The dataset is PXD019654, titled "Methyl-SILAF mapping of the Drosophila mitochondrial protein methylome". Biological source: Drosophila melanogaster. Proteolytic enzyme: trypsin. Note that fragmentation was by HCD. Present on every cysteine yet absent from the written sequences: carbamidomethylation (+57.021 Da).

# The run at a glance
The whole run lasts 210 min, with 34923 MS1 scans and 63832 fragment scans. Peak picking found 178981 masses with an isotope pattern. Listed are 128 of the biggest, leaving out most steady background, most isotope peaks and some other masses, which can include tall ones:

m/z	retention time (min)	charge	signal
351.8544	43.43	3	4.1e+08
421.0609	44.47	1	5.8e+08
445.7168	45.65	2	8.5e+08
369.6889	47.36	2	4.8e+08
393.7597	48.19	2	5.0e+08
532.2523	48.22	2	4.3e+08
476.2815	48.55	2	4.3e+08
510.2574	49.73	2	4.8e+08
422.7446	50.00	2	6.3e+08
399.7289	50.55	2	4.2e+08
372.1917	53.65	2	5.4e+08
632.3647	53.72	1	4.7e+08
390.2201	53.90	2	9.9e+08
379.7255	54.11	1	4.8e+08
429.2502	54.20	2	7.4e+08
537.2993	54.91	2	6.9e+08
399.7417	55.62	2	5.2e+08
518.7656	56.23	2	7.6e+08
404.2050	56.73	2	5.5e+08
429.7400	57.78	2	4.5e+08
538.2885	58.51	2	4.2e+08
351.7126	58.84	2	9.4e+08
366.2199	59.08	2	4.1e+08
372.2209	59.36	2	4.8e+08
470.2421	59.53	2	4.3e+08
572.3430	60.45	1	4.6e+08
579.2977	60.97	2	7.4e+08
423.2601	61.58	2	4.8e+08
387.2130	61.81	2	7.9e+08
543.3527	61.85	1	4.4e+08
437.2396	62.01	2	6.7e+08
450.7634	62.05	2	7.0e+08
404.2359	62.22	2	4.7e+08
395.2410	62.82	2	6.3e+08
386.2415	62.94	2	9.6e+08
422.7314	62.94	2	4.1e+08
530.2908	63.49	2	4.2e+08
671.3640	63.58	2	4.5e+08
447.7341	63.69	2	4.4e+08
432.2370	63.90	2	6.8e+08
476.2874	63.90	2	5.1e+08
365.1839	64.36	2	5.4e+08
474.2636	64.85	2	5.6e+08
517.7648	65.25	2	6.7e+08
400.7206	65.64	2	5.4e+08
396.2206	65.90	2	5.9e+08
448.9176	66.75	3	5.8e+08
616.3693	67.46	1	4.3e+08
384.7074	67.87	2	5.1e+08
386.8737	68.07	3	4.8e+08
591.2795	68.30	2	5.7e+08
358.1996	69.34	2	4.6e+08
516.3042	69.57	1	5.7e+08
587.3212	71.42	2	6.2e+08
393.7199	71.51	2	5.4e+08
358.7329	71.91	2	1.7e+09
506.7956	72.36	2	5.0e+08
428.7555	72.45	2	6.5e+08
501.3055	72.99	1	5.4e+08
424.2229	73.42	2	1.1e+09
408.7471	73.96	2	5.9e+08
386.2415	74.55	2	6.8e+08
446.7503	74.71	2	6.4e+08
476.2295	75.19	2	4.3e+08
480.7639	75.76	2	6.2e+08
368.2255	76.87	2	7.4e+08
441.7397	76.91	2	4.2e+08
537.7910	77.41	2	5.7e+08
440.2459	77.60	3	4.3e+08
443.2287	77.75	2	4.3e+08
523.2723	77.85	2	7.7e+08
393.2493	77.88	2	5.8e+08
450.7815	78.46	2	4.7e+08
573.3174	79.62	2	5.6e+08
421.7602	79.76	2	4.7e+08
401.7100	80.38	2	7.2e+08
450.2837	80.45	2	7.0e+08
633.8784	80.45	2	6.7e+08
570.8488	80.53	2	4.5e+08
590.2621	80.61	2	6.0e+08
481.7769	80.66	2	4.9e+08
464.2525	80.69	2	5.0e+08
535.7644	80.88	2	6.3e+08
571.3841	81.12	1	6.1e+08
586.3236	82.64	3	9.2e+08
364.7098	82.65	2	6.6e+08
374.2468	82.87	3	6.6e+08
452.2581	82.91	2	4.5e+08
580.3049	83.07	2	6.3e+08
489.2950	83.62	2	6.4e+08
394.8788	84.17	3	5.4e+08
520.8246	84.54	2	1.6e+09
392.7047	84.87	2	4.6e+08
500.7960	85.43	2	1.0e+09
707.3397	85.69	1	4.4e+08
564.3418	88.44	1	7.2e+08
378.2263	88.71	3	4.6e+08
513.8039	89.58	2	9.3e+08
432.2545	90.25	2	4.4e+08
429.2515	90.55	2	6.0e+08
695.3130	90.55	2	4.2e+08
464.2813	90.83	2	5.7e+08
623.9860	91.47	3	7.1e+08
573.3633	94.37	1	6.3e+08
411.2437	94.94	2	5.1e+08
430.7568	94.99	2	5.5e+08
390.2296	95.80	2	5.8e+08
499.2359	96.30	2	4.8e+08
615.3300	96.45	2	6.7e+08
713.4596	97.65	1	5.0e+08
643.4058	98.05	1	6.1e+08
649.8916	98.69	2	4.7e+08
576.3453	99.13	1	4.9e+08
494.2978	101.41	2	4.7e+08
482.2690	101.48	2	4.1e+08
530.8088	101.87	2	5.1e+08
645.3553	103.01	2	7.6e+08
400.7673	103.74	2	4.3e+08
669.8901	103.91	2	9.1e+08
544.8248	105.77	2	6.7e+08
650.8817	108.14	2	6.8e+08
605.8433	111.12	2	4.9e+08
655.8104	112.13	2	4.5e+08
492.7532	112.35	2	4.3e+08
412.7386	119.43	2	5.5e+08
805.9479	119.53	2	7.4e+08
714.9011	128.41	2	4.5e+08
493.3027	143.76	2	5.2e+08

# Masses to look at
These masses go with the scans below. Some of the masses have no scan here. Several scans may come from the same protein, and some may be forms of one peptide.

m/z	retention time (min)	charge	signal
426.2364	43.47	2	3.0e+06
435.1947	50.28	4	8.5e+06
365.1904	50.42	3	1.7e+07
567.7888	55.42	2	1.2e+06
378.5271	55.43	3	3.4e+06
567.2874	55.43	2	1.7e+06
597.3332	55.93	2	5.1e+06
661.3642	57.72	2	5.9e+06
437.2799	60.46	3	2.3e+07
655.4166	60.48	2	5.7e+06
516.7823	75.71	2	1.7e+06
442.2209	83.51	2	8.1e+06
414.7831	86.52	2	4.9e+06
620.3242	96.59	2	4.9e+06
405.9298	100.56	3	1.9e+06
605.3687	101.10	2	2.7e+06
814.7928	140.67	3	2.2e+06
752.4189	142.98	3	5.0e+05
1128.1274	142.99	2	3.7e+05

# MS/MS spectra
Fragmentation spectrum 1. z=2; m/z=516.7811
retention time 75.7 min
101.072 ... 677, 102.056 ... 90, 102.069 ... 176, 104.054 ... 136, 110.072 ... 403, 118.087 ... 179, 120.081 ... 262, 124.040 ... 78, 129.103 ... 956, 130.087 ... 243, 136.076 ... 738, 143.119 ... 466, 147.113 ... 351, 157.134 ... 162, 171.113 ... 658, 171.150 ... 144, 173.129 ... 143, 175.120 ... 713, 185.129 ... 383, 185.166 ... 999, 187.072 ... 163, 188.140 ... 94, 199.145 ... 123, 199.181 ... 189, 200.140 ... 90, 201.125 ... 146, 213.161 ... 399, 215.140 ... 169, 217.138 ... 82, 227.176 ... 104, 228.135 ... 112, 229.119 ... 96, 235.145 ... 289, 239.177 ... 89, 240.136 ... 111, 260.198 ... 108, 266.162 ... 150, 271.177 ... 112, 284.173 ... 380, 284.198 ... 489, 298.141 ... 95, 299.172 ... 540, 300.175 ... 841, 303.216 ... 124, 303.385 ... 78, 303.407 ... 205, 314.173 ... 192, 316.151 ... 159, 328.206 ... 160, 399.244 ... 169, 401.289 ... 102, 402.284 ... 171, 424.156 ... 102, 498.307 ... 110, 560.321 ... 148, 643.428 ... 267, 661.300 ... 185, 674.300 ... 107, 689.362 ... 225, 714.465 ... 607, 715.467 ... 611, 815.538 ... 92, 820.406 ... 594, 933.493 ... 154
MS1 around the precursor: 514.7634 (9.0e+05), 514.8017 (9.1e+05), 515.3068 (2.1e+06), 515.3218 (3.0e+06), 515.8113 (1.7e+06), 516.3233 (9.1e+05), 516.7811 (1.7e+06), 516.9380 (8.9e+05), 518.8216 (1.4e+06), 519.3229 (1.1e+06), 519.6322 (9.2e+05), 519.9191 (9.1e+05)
Best candidate: VLMEYIHK, probability 0.95
Source protein: Large ribosomal subunit protein eL19 (RpL19, P36241)
Peaks accounted for:
Imm-E 102.056
Imm-M 104.054
Imm-H 110.072
y_1-H2O 129.103
y_1-NH3 130.087
Imm-Y 136.076
y_1 147.113
a_2 185.166
b_2 213.161
y_2-H2O 266.162
y_2 284.173
int(MEY) 424.156
y_4 560.321
y_5 689.362
y_6 820.406
y_7 933.493

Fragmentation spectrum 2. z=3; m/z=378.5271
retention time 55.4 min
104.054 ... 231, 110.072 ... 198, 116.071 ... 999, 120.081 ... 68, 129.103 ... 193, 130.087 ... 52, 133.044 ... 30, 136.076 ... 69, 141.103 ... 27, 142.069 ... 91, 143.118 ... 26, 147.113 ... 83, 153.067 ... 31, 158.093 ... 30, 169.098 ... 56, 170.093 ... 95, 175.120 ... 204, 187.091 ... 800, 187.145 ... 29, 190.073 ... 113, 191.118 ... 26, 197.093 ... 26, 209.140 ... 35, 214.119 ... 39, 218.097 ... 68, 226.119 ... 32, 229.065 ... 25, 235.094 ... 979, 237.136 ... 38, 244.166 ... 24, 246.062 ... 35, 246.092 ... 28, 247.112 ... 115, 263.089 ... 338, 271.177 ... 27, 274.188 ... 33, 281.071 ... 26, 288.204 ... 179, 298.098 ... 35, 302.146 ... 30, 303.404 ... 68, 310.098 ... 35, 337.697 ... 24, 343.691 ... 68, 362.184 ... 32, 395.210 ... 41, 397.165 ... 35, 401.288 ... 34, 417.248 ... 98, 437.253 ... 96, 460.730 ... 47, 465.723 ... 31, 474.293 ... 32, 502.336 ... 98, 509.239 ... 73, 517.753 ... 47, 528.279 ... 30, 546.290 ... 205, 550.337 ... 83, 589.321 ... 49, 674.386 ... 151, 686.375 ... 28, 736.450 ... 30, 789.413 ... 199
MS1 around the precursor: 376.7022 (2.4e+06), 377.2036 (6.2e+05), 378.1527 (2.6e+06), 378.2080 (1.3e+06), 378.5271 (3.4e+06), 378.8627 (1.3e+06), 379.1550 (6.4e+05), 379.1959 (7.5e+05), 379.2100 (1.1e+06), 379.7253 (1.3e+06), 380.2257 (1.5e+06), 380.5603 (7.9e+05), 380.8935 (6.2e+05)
Best candidate: VNMDKEELR, probability 0.99
Source protein: Tafazzin (Taz, Q9V6G5)
Peaks accounted for:
Imm-M 104.054
y_1-NH3 158.093
y_1 175.120
b_2-NH3 197.093
b_2 214.119
y_2-NH3 271.177
y_2 288.204
y_5^2+ 337.697
y_6^2+ 395.210
y_3 417.248
y_7^2+ 460.730
y_8-NH3^2+ 509.239
y_8^2+ 517.753
y_4-H2O 528.279
y_4 546.290
y_5 674.386
y_6 789.413

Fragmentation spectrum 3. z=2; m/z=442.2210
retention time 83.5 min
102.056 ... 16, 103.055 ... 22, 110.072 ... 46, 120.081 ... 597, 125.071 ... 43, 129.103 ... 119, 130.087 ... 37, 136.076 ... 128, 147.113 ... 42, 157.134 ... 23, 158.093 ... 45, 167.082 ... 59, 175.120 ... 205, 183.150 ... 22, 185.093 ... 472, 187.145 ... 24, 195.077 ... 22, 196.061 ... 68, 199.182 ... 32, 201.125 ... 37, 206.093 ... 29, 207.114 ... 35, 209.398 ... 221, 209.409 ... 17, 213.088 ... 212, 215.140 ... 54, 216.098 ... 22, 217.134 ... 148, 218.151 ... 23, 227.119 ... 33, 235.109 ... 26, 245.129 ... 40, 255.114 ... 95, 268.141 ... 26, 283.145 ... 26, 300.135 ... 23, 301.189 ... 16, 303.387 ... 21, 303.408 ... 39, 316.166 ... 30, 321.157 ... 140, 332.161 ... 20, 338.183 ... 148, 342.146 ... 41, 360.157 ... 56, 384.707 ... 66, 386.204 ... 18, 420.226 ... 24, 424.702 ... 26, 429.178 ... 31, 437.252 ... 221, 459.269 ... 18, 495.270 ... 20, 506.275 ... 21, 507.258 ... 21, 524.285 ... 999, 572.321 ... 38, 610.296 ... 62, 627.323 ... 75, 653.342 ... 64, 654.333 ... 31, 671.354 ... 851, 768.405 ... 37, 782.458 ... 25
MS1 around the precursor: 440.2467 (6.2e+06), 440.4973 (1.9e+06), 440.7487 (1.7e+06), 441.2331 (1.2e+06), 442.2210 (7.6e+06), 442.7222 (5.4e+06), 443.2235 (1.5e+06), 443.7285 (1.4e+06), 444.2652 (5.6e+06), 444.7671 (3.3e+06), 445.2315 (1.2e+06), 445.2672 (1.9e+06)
Best candidate: DPFSVYR, probability 0.99
Source protein: Succinate dehydrogenase [ubiquinone] iron-sulfur subunit, mitochondrial (SdhB, P21914)
Peaks accounted for:
Imm-F 120.081
Imm-Y 136.076
y_1-NH3 158.093
y_1 175.120
a_2 185.093
b_2-H2O 195.077
int(FS-CO) 207.114
b_2 213.088
int(PF-CO) 217.134
int(FS) 235.109
int(PF) 245.129
y_2-NH3 321.157
a_3 332.161
y_2 338.183
b_3-H2O 342.146
b_3 360.157
y_6^2+ 384.707
y_3-NH3 420.226
b_4-H2O 429.178
y_3 437.252
y_4-H2O 506.275
y_4-NH3 507.258
y_4 524.285
y_5-H2O 653.342
y_5-NH3 654.333
y_5 671.354
y_6 768.405

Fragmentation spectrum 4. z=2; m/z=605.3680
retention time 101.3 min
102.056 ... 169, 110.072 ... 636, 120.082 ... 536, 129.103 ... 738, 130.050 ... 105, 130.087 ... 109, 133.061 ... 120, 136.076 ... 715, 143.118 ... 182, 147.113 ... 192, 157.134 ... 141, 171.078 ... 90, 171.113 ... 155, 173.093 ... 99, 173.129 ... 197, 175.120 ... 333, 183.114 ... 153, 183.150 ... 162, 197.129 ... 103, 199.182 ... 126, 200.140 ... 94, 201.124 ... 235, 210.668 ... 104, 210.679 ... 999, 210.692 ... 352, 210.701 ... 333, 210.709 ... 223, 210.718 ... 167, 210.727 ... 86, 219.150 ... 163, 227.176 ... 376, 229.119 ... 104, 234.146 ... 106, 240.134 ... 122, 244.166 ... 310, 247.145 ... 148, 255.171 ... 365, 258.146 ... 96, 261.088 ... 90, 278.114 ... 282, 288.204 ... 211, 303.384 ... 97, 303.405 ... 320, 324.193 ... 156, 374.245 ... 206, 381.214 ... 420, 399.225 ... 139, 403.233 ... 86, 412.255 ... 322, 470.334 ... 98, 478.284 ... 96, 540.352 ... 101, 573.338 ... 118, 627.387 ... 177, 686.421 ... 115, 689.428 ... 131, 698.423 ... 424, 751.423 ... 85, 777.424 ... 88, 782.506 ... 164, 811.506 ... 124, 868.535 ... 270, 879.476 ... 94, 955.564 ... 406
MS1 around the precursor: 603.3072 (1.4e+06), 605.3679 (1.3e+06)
Best candidate: (+27.99)-LLSGLASKPAPK, probability 0.85; anything else, probability 0.15
Source protein: Succinate dehydrogenase [ubiquinone] iron-sulfur subunit, mitochondrial (SdhB, P21914)
Peaks accounted for:
y_1-H2O 129.103
y_1-NH3 130.087
y_1 147.113
a_2 227.176
int(LSG-H2O) 240.134
y_2 244.166
b_2 255.171
int(LSG) 258.146
b_3-H2O 324.193
b_4-H2O 381.214
b_4 399.225
y_4 412.255
y_10^2+ 478.284
y_5 540.352
y_6 627.387
y_7 698.423
y_8 811.506
y_9 868.535
y_10 955.564

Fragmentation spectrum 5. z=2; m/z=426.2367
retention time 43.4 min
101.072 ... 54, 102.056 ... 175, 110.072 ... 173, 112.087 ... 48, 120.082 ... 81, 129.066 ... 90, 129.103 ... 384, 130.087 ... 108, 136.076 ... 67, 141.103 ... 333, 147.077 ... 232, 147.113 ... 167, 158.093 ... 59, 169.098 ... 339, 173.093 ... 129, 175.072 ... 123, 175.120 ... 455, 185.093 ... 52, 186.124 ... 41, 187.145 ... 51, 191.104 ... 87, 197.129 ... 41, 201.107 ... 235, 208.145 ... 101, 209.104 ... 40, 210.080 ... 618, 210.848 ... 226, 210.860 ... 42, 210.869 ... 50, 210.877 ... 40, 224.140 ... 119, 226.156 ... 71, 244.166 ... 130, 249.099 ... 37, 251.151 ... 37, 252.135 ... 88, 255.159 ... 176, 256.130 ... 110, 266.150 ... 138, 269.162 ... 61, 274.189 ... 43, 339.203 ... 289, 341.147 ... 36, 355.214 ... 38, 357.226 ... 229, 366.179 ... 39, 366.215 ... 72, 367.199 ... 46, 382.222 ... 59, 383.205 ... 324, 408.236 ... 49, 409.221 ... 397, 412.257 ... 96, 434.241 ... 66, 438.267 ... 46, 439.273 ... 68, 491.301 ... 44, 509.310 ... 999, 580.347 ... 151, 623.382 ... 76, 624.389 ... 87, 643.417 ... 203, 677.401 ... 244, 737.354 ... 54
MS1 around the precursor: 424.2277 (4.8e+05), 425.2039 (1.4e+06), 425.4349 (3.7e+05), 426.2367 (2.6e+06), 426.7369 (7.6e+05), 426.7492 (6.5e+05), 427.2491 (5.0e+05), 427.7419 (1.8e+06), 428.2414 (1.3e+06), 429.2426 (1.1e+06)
Best candidate: SSPAPPAPK, probability 0.99
Source protein: Small ribosomal subunit protein mS23 (mRpS23, Q8IP62)
Peaks accounted for:
y_1-H2O 129.103
y_1-NH3 130.087
a_2 147.077
y_1 147.113
b_2 175.072
y_2-H2O 226.156
y_2 244.166
y_5^2+ 255.159
int(SPA) 256.130
int(PAP) 266.150
y_7^2+ 339.203
y_4 412.257
int(PAPPA) 434.241
y_5 509.310
y_6 580.347
y_7 677.401

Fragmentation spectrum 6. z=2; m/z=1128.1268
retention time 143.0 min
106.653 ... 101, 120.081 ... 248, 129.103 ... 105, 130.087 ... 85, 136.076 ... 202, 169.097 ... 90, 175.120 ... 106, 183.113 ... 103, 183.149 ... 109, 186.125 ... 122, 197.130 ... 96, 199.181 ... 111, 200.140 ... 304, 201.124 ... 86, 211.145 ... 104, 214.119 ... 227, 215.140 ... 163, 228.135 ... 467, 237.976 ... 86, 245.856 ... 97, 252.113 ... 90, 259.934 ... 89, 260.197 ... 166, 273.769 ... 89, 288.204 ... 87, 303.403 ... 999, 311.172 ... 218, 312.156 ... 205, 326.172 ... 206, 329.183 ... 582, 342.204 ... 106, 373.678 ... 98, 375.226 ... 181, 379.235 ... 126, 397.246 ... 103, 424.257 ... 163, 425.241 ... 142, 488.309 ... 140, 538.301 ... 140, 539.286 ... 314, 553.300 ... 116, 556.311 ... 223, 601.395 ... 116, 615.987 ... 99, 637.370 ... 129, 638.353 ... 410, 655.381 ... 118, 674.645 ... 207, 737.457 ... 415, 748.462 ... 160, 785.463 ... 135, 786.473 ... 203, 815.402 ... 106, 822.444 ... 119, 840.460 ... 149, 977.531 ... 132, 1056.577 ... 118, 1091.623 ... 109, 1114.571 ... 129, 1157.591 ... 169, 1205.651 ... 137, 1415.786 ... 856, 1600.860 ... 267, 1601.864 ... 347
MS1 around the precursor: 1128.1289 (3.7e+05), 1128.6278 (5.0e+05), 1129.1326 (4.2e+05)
Best candidate: QVTLNVGQPLDLNDFILDLK, probability 0.99
Source protein: Tafazzin (Taz, Q9V6G5)
Peaks accounted for:
Imm-F 120.081
y_1-H2O 129.103
y_1-NH3 130.087
int(VT-H2O) 183.113
int(PL-CO) 183.149
int(NV-CO) 186.125
int(TL-H2O) 197.130
a_2 200.140
int(VT) 201.124
int(PL) 211.145
int(NV) 214.119
int(TL) 215.140
b_2 228.135
y_2 260.197
b_3-H2O 311.172
b_3-NH3 312.156
int(PLD) 326.172
b_3 329.183
int(LDL) 342.204
y_3 375.226
b_4-H2O 424.257
b_4-NH3 425.241
y_4 488.309
b_5-H2O 538.301
b_5-NH3 539.286
int(PLDLN) 553.300
b_5 556.311
y_5 601.395
b_6-H2O 637.370
b_6-NH3 638.353
b_6 655.381
y_6 748.462
b_8-H2O 822.444
b_8 840.460
y_8 977.531
y_10 1205.651
y_12 1415.786
y_14 1600.860
y_14 iso1 1601.864

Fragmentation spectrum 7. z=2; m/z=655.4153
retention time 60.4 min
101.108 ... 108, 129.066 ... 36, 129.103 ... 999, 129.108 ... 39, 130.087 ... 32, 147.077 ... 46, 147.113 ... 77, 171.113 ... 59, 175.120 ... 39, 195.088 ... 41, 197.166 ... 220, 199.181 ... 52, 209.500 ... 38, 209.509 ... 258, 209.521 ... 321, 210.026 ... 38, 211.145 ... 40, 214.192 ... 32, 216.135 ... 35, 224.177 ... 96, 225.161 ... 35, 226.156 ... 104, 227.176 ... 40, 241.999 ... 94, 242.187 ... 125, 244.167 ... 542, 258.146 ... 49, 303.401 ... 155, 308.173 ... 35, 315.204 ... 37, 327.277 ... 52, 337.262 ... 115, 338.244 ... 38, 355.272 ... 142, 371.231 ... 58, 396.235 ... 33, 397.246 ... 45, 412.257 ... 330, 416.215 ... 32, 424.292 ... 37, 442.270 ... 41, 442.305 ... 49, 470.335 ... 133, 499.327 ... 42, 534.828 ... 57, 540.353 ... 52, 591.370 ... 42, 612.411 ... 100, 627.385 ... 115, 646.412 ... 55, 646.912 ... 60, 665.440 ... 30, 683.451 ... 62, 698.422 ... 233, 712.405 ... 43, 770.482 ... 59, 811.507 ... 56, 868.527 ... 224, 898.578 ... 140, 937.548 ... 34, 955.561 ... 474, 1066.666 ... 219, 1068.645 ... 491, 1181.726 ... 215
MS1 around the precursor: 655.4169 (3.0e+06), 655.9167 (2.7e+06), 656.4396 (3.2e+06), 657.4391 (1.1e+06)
Compared with scan 4, the neutral mass is about 100.09 Da heavier. The peaks in common include that scan's y_2, y_4, y_5, y_6, y_7, y_8, y_9 and y_10. Shifted by that mass: that scan's b_2 to 355.272 (b_3 here), b_4 to 499.327 (b_5 here).
Best candidate: KLLSGLASKPAPK, probability 0.99
Source protein: Succinate dehydrogenase [ubiquinone] iron-sulfur subunit, mitochondrial (SdhB, P21914)
Peaks accounted for:
a_1 101.108
y_1-H2O 129.103
y_1-NH3 130.087
y_1 147.113
int(GL) 171.113
int(LL-CO) 199.181
a_2 214.192
int(SK) 216.135
b_2-H2O 224.177
b_2-NH3 225.161
y_2-H2O 226.156
int(LL) 227.176
b_2 242.187
y_2 244.167
int(LSG) 258.146
y_3 315.204
a_3 327.277
b_3-H2O 337.262
b_3-NH3 338.244
b_3 355.272
int(LLSG) 371.231
y_4 412.257
b_4-H2O 424.292
b_4 442.305
b_5 499.327
y_11^2+ 534.828
y_5 540.353
y_12^2+ 591.370
b_6 612.411
y_6 627.385
prec-H2O^2+ 646.412
prec-H2O^2+ iso1 646.912
b_7-H2O 665.440
b_7 683.451
y_7 698.422
b_8 770.482
y_8 811.507
y_9 868.527
b_9 898.578
y_10-H2O 937.548
y_10 955.561
b_11 1066.666
y_11 1068.645
y_12 1181.726

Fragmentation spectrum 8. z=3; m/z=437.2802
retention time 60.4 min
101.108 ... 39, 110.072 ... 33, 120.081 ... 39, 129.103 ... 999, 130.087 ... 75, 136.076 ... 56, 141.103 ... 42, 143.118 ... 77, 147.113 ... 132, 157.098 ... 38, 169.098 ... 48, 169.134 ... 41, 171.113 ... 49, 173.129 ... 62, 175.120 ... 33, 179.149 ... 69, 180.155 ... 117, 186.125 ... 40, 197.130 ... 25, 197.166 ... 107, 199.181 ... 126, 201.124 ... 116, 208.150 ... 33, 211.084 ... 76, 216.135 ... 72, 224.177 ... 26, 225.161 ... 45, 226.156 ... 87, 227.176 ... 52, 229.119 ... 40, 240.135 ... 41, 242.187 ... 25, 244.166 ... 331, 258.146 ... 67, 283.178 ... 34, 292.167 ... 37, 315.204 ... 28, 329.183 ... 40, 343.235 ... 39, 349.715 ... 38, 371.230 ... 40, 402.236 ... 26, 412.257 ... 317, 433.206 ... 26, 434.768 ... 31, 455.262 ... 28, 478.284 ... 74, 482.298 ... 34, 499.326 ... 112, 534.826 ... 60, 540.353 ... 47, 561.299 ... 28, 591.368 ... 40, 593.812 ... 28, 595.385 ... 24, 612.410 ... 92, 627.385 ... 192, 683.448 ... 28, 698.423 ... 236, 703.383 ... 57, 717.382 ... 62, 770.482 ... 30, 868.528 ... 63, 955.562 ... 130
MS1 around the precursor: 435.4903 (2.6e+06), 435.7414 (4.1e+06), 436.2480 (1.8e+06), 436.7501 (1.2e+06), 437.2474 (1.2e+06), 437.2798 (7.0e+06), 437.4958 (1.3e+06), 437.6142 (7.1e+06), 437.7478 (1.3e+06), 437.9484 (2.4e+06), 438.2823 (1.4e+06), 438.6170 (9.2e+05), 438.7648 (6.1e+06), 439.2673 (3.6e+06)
The same neutral mass as scan 7, at another charge and at about the same time. The peaks in common include scan 7's y_4, y_5, y_6, y_7, y_9, y_10, y_11^2+ and y_12^2+.
Best candidate: KLLSGLASKPAPK, probability 0.99
Source protein: Succinate dehydrogenase [ubiquinone] iron-sulfur subunit, mitochondrial (SdhB, P21914)
Peaks accounted for:
a_1 101.108
y_1-H2O 129.103
y_1-NH3 130.087
int(PA-CO) 141.103
int(GL-CO) 143.118
y_1 147.113
int(PA) 169.098
b_3-H2O^2+ 169.134
int(GL) 171.113
int(LS-CO) 173.129
int(LL-CO) 199.181
int(LS) 201.124
int(SK) 216.135
b_2-H2O 224.177
b_2-NH3 225.161
y_2-H2O 226.156
int(LL) 227.176
int(LSG-H2O) 240.135
b_2 242.187
y_2 244.166
int(LSG) 258.146
y_3 315.204
int(SGLA) 329.183
y_7^2+ 349.715
int(LLSG) 371.230
y_4 412.257
y_9^2+ 434.768
y_10^2+ 478.284
b_5-NH3 482.298
b_5 499.326
y_11^2+ 534.826
y_5 540.353
y_12^2+ 591.368
b_6-NH3 595.385
b_6 612.410
y_6 627.385
b_7 683.448
y_7 698.423
b_8 770.482
y_9 868.528
y_10 955.562

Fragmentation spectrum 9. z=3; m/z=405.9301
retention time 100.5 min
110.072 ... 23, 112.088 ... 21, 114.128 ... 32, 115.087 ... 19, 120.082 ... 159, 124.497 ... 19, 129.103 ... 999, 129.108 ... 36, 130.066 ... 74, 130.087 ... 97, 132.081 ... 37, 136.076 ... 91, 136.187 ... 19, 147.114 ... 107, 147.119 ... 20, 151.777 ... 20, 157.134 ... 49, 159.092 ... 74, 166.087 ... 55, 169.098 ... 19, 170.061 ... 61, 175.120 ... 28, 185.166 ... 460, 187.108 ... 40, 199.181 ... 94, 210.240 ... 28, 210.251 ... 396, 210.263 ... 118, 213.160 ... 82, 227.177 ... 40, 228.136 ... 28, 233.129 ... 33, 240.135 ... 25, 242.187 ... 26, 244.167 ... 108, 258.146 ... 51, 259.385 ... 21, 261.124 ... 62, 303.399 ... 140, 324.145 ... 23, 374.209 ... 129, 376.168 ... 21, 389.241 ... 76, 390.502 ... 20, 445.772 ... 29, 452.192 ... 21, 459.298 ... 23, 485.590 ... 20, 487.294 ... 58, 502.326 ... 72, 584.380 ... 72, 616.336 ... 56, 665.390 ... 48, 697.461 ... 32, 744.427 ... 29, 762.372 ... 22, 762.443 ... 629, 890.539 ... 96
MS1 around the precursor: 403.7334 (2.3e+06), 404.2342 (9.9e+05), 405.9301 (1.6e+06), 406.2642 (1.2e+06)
Best candidate: LVIKPYLLEK, probability 0.99
Source protein: Uncharacterized protein, isoform E (Dmel\CG34310, A0A0S0WGS4)
Peaks accounted for:
y_1-H2O 129.103
y_1-NH3 130.087
Imm-Y 136.076
y_1 147.114
a_2 185.166
b_2 213.160
y_2-H2O 258.146
int(PYL) 374.209
y_3 389.241
y_7^2+ 445.772
int(PYLL) 487.294
y_4 502.326
int(PYLLE) 616.336
y_5 665.390
y_6-H2O 744.427
y_6 762.443
y_7 890.539

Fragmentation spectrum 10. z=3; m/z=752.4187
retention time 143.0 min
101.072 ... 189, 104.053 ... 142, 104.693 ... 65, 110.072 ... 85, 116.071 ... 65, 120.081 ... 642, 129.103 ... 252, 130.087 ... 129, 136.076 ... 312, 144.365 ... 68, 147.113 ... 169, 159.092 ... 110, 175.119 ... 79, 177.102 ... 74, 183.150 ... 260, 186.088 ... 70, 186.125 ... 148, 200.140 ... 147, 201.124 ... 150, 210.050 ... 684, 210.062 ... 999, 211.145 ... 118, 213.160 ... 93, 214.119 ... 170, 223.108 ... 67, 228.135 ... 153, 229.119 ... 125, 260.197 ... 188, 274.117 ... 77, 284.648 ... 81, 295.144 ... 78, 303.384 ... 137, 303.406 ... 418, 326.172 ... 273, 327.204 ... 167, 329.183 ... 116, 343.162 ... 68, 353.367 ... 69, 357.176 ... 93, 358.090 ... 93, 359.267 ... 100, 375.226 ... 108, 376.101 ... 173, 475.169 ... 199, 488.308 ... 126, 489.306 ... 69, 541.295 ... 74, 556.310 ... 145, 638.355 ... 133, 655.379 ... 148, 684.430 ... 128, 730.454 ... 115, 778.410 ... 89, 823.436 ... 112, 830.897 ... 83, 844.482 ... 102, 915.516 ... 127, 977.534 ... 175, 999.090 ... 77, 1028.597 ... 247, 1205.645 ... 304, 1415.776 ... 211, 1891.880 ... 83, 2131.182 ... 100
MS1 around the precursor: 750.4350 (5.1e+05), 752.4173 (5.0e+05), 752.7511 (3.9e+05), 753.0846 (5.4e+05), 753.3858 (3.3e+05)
Same neutral mass as scan 6, in a different charge state and at about the same time. Shared peaks include that scan's b_5, b_6, y_2, y_3, y_4, y_8, y_10 and y_12.
Best candidate: QVTLNVGQPLDLNDFILDLK, probability 0.99
Source protein: Tafazzin (Taz, Q9V6G5)
Peaks accounted for:
a_1 101.072
Imm-F 120.081
y_1-H2O 129.103
y_1-NH3 130.087
y_1 147.113
a_2 200.140
b_2 228.135
y_2 260.197
int(PLD) 326.172
int(LNV) 327.204
b_3 329.183
int(DLN) 343.162
y_3 375.226
y_4 488.308
b_5 556.310
b_6-NH3 638.355
b_6 655.379
y_6-H2O 730.454
b_8-NH3 823.436
y_8 977.534
y_10 1205.645
y_12 1415.776

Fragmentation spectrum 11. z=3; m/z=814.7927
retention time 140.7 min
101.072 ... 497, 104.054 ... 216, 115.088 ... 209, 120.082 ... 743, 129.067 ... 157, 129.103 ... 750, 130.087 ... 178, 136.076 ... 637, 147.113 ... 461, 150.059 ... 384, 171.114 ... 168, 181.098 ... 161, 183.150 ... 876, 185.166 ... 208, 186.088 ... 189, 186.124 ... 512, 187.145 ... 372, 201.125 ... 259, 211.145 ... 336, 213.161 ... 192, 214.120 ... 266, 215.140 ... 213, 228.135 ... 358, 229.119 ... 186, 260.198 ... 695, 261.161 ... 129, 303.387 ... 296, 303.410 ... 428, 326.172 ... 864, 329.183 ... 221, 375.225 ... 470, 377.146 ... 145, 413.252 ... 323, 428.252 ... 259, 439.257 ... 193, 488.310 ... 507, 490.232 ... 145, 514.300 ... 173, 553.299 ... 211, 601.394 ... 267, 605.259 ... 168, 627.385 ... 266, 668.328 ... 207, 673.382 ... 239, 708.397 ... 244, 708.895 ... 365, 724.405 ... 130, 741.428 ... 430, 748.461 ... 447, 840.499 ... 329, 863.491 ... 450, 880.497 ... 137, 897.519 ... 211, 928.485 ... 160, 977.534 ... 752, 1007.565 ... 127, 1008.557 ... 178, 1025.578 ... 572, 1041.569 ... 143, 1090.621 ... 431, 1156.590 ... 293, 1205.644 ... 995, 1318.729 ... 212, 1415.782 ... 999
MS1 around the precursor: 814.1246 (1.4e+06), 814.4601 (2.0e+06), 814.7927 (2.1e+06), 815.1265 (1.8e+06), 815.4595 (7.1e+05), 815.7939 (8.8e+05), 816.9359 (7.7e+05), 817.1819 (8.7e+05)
Best candidate: GKQVTLNVGQPLDLNDFILDLK with an M+2 precursor, probability 0.99
Source protein: Tafazzin (Taz, Q9V6G5)
Peaks accounted for:
Imm-Q 101.072
Imm-F 120.082
y_1-H2O 129.103
y_1-NH3 130.087
y_1 147.113
int(PL-CO) 183.150
int(GQ) 186.088
b_2 186.124
int(TL-CO) 187.145
int(VT) 201.125
int(PL) 211.145
int(NV) 214.120
int(TL) 215.140
int(QV) 228.135
int(LD) 229.119
y_2 260.198
int(FI) 261.161
int(PLD) 326.172
int(QVT) 329.183
y_3 375.225
int(NDF) 377.146
b_4 413.252
int(VTLN) 428.252
int(PLDL) 439.257
y_4 488.310
int(LNDF) 490.232
b_5 514.300
int(PLDLN) 553.299
y_5 601.394
b_6 627.385
int(PLDLND) 668.328
y_12^2+ 708.397
y_12^2+ iso1 708.895
b_7-NH3 724.405
b_7 741.428
y_6 748.461
b_8 840.499
y_7 863.491
b_9-NH3 880.497
b_9 897.519
y_8 977.534
b_10-H2O 1007.565
b_10-NH3 1008.557
b_10 1025.578
y_9 1090.621
y_10 1205.644
y_11 1318.729
y_12 1415.782

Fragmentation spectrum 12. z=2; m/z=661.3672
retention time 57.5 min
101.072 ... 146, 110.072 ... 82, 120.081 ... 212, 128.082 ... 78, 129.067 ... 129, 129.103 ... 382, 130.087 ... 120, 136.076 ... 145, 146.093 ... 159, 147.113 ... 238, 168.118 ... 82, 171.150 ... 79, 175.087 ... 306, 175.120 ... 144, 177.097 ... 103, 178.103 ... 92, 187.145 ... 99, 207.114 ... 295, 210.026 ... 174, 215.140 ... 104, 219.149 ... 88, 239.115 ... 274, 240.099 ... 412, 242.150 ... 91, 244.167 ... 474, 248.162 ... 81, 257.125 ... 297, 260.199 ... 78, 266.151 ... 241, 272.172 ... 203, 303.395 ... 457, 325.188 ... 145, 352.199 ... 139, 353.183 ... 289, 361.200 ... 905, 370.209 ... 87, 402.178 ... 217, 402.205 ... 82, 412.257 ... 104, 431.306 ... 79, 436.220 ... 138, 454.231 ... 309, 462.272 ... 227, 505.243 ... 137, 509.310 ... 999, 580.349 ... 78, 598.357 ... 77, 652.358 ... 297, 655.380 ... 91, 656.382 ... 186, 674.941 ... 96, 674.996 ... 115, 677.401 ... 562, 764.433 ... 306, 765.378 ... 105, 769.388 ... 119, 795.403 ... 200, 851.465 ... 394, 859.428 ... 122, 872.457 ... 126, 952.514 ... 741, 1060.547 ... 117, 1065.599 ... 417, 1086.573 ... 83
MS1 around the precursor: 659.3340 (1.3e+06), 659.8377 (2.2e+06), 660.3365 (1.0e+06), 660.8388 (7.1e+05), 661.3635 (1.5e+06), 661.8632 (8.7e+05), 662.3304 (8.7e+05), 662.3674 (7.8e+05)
Against scan 5, this peptide measures about 470.26 Da heavier. The peaks in common include that scan's y_1, y_2, y_4, y_5, y_6 and y_7.
Best candidate: QQITSSPAPPAPK, probability 0.90
Source protein: Small ribosomal subunit protein mS23 (mRpS23, Q8IP62)
Peaks accounted for:
a_1 101.072
y_1-H2O 129.103
y_1-NH3 130.087
y_1 147.113
int(IT-CO) 187.145
int(IT) 215.140
b_2-H2O 239.115
b_2-NH3 240.099
int(QI) 242.150
y_2 244.167
b_2 257.125
int(PAP) 266.151
b_3-H2O 352.199
b_3-NH3 353.183
b_3 370.209
y_4 412.257
b_4-NH3 454.231
y_5 509.310
y_6 580.349
prec-H2O^2+ 652.358
y_7 677.401
y_8 764.433
b_8-H2O 795.403
y_9 851.465
y_10 952.514
b_11-H2O 1060.547
y_11 1065.599

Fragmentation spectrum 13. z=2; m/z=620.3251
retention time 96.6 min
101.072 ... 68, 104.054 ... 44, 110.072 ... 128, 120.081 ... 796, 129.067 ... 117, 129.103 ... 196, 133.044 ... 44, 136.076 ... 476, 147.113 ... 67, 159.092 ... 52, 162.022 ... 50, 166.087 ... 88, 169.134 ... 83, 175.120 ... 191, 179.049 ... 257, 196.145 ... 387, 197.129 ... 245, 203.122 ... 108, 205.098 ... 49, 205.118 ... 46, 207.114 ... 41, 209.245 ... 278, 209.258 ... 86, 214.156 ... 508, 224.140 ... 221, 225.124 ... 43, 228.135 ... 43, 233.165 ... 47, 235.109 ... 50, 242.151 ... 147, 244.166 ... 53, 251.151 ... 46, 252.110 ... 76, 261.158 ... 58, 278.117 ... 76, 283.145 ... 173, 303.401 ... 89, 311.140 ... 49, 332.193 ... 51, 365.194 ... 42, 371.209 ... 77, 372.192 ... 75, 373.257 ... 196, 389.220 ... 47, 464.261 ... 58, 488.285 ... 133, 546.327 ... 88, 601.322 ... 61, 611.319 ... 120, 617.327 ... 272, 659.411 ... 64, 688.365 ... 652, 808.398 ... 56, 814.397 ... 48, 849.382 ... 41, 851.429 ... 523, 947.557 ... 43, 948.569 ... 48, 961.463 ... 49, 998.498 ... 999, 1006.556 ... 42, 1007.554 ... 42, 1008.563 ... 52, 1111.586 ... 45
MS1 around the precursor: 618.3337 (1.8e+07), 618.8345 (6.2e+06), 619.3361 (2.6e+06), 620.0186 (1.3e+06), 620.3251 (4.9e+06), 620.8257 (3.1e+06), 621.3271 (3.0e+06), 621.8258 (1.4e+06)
Best candidate: QIFYAEDVVR, probability 0.99
Source protein: Small ribosomal subunit protein mS23 (mRpS23, Q8IP62)
Peaks accounted for:
a_1 101.072
Imm-F 120.081
Imm-Y 136.076
y_1 175.120
int(YA-CO) 207.114
a_2 214.156
b_2-H2O 224.140
b_2-NH3 225.124
int(IF-CO) 233.165
int(YA) 235.109
b_2 242.151
int(IF) 261.158
int(FY-CO) 283.145
int(FY) 311.140
b_3-H2O 371.209
b_3-NH3 372.192
y_3 373.257
b_3 389.220
y_4 488.285
prec-H2O^2+ 611.319
y_5 617.327
y_6 688.365
b_7-H2O 849.382
y_7 851.429
y_8 998.498
y_9 1111.586

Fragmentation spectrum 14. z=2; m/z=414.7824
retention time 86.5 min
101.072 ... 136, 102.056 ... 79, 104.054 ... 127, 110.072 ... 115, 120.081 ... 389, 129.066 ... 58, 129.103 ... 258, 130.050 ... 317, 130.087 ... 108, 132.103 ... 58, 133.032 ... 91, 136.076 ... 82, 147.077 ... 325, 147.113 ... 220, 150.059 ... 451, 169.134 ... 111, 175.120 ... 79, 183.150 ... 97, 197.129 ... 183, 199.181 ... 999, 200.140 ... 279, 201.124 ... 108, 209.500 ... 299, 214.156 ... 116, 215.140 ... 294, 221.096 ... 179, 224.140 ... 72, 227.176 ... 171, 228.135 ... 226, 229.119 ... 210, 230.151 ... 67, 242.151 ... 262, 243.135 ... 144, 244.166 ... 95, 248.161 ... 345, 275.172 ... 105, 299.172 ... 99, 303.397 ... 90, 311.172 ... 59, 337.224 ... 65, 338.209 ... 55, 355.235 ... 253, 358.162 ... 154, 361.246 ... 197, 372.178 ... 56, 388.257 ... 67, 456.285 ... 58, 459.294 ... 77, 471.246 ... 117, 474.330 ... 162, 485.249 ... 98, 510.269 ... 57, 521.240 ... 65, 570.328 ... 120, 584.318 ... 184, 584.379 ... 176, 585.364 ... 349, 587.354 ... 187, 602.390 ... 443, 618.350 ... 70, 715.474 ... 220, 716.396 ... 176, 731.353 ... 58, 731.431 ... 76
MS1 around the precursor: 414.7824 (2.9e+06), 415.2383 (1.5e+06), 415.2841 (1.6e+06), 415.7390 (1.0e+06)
Best candidate: LIQLITK, probability 0.98
Source protein: Tafazzin (Taz, Q9V6G5)
Peaks accounted for:
Imm-Q 101.072
y_1-H2O 129.103
y_1-NH3 130.087
y_1 147.113
a_2 199.181
b_2 227.176
y_2-H2O 230.151
y_2 248.161
b_3-H2O 337.224
b_3-NH3 338.209
b_3 355.235
y_3 361.246
int(QLIT) 456.285
y_4 474.330
y_5-H2O 584.379
y_5-NH3 585.364
y_5 602.390
y_6 715.474

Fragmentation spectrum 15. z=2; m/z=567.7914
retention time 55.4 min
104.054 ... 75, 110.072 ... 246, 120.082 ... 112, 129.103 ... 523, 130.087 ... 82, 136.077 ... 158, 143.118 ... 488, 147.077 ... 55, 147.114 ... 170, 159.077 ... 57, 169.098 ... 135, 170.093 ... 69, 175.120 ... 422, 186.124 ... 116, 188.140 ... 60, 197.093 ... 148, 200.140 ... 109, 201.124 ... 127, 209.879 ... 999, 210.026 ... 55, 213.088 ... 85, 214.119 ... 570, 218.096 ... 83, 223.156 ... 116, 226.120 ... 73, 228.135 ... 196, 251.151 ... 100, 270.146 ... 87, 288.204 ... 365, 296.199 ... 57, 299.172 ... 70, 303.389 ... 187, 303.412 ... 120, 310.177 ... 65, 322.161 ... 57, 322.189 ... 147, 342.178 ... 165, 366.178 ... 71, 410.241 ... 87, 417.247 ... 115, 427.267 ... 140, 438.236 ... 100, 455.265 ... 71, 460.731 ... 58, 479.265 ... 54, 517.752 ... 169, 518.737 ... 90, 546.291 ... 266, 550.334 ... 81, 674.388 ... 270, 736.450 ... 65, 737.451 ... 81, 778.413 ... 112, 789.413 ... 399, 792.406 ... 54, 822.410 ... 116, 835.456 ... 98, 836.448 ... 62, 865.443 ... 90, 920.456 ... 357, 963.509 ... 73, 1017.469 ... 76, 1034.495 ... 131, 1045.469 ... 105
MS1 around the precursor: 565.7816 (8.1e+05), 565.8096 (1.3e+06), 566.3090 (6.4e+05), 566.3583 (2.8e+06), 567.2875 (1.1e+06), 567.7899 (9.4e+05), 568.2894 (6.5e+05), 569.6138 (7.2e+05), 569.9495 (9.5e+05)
Best candidate: VNMDKEELR with an M+1 precursor, probability 0.99
Source protein: Tafazzin (Taz, Q9V6G5)
Peaks accounted for:
Imm-M 104.054
y_1 175.120
a_2 186.124
b_2-NH3 197.093
b_2 214.119
y_2 288.204
y_3 417.247
y_7^2+ 460.731
y_8^2+ 517.752
y_4 546.291
y_5 674.388
y_6 789.413
y_7 920.456
y_8-NH3 1017.469
y_8 1034.495

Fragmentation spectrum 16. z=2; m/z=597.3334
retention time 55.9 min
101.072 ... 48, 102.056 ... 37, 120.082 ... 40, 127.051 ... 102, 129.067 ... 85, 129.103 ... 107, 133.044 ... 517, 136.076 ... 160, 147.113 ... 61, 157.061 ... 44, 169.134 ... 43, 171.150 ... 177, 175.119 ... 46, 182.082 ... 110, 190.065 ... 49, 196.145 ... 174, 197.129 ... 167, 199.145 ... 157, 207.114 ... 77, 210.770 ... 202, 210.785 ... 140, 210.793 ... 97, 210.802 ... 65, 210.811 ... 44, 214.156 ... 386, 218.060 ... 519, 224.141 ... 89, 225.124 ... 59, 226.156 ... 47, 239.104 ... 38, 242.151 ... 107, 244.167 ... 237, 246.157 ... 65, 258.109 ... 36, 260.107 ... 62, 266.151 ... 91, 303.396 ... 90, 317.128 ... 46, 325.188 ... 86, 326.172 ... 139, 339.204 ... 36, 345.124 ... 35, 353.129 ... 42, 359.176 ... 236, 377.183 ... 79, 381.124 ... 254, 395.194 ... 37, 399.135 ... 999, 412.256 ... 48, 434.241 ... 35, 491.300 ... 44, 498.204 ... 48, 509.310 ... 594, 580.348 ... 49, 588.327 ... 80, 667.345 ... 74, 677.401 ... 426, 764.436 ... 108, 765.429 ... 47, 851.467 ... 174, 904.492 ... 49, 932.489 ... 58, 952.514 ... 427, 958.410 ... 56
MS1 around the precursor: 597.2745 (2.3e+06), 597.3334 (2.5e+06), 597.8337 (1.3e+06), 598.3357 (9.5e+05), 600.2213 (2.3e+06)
Against scan 12, the neutral mass is about 128.07 Da lighter. Recurring here: that scan's y_2, y_4, y_5, y_6, y_7, y_8, y_9 and y_10.
Best candidate: QITSSPAPPAPK, probability 0.99
Source protein: Small ribosomal subunit protein mS23 (mRpS23, Q8IP62)
Peaks accounted for:
a_1 101.072
y_1-H2O 129.103
y_1 147.113
a_2 214.156
b_2-H2O 224.141
b_2-NH3 225.124
y_2-H2O 226.156
b_2 242.151
y_2 244.167
int(PAP) 266.151
b_3-H2O 325.188
b_3-NH3 326.172
y_7^2+ 339.204
y_4 412.256
int(PAPPA) 434.241
y_5 509.310
y_6 580.348
prec-H2O^2+ 588.327
b_7-H2O 667.345
y_7 677.401
y_8 764.436
y_9 851.467
b_10-H2O 932.489
y_10 952.514

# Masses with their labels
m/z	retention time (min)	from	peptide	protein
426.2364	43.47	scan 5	SSPAPPAPK	mRpS23
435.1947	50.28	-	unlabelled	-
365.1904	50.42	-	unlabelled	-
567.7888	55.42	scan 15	VNMDKEELR with an M+1 precursor	Taz
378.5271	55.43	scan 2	VNMDKEELR	Taz
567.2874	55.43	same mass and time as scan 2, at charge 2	VNMDKEELR	Taz
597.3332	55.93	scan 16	QITSSPAPPAPK	mRpS23
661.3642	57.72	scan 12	QQITSSPAPPAPK	mRpS23
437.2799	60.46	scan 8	KLLSGLASKPAPK	SdhB
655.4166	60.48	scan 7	KLLSGLASKPAPK	SdhB
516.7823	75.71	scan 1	VLMEYIHK	RpL19
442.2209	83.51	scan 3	DPFSVYR	SdhB
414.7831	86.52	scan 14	LIQLITK	Taz
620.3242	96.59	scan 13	QIFYAEDVVR	mRpS23
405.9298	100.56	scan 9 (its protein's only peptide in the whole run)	LVIKPYLLEK	Uncharacterized protein, isoform E (A0A0S0WGS4) (rests on one peptide)
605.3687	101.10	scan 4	(+27.99)-LLSGLASKPAPK	SdhB
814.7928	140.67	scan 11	GKQVTLNVGQPLDLNDFILDLK with an M+2 precursor	Taz
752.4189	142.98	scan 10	QVTLNVGQPLDLNDFILDLK	Taz
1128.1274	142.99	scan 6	QVTLNVGQPLDLNDFILDLK	Taz

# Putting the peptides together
- Scans 2, 6, 10, 11, 14 and 15: 4 peptides of Tafazzin (Taz, Q9V6G5). These scans cover residues 169-175, 272-280 and 321-342 of its 378 residues.
- Scans 3, 4, 7 and 8: 3 peptides of Succinate dehydrogenase [ubiquinone] iron-sulfur subunit, mitochondrial (SdhB, P21914). These scans cover residues 245-251 and 277-289 of its 297 residues.
- Scans 5, 12, 13 and 16: 4 peptides of Small ribosomal subunit protein mS23 (mRpS23, Q8IP62). These scans cover residues 59-68 and 160-172 of its 189 residues.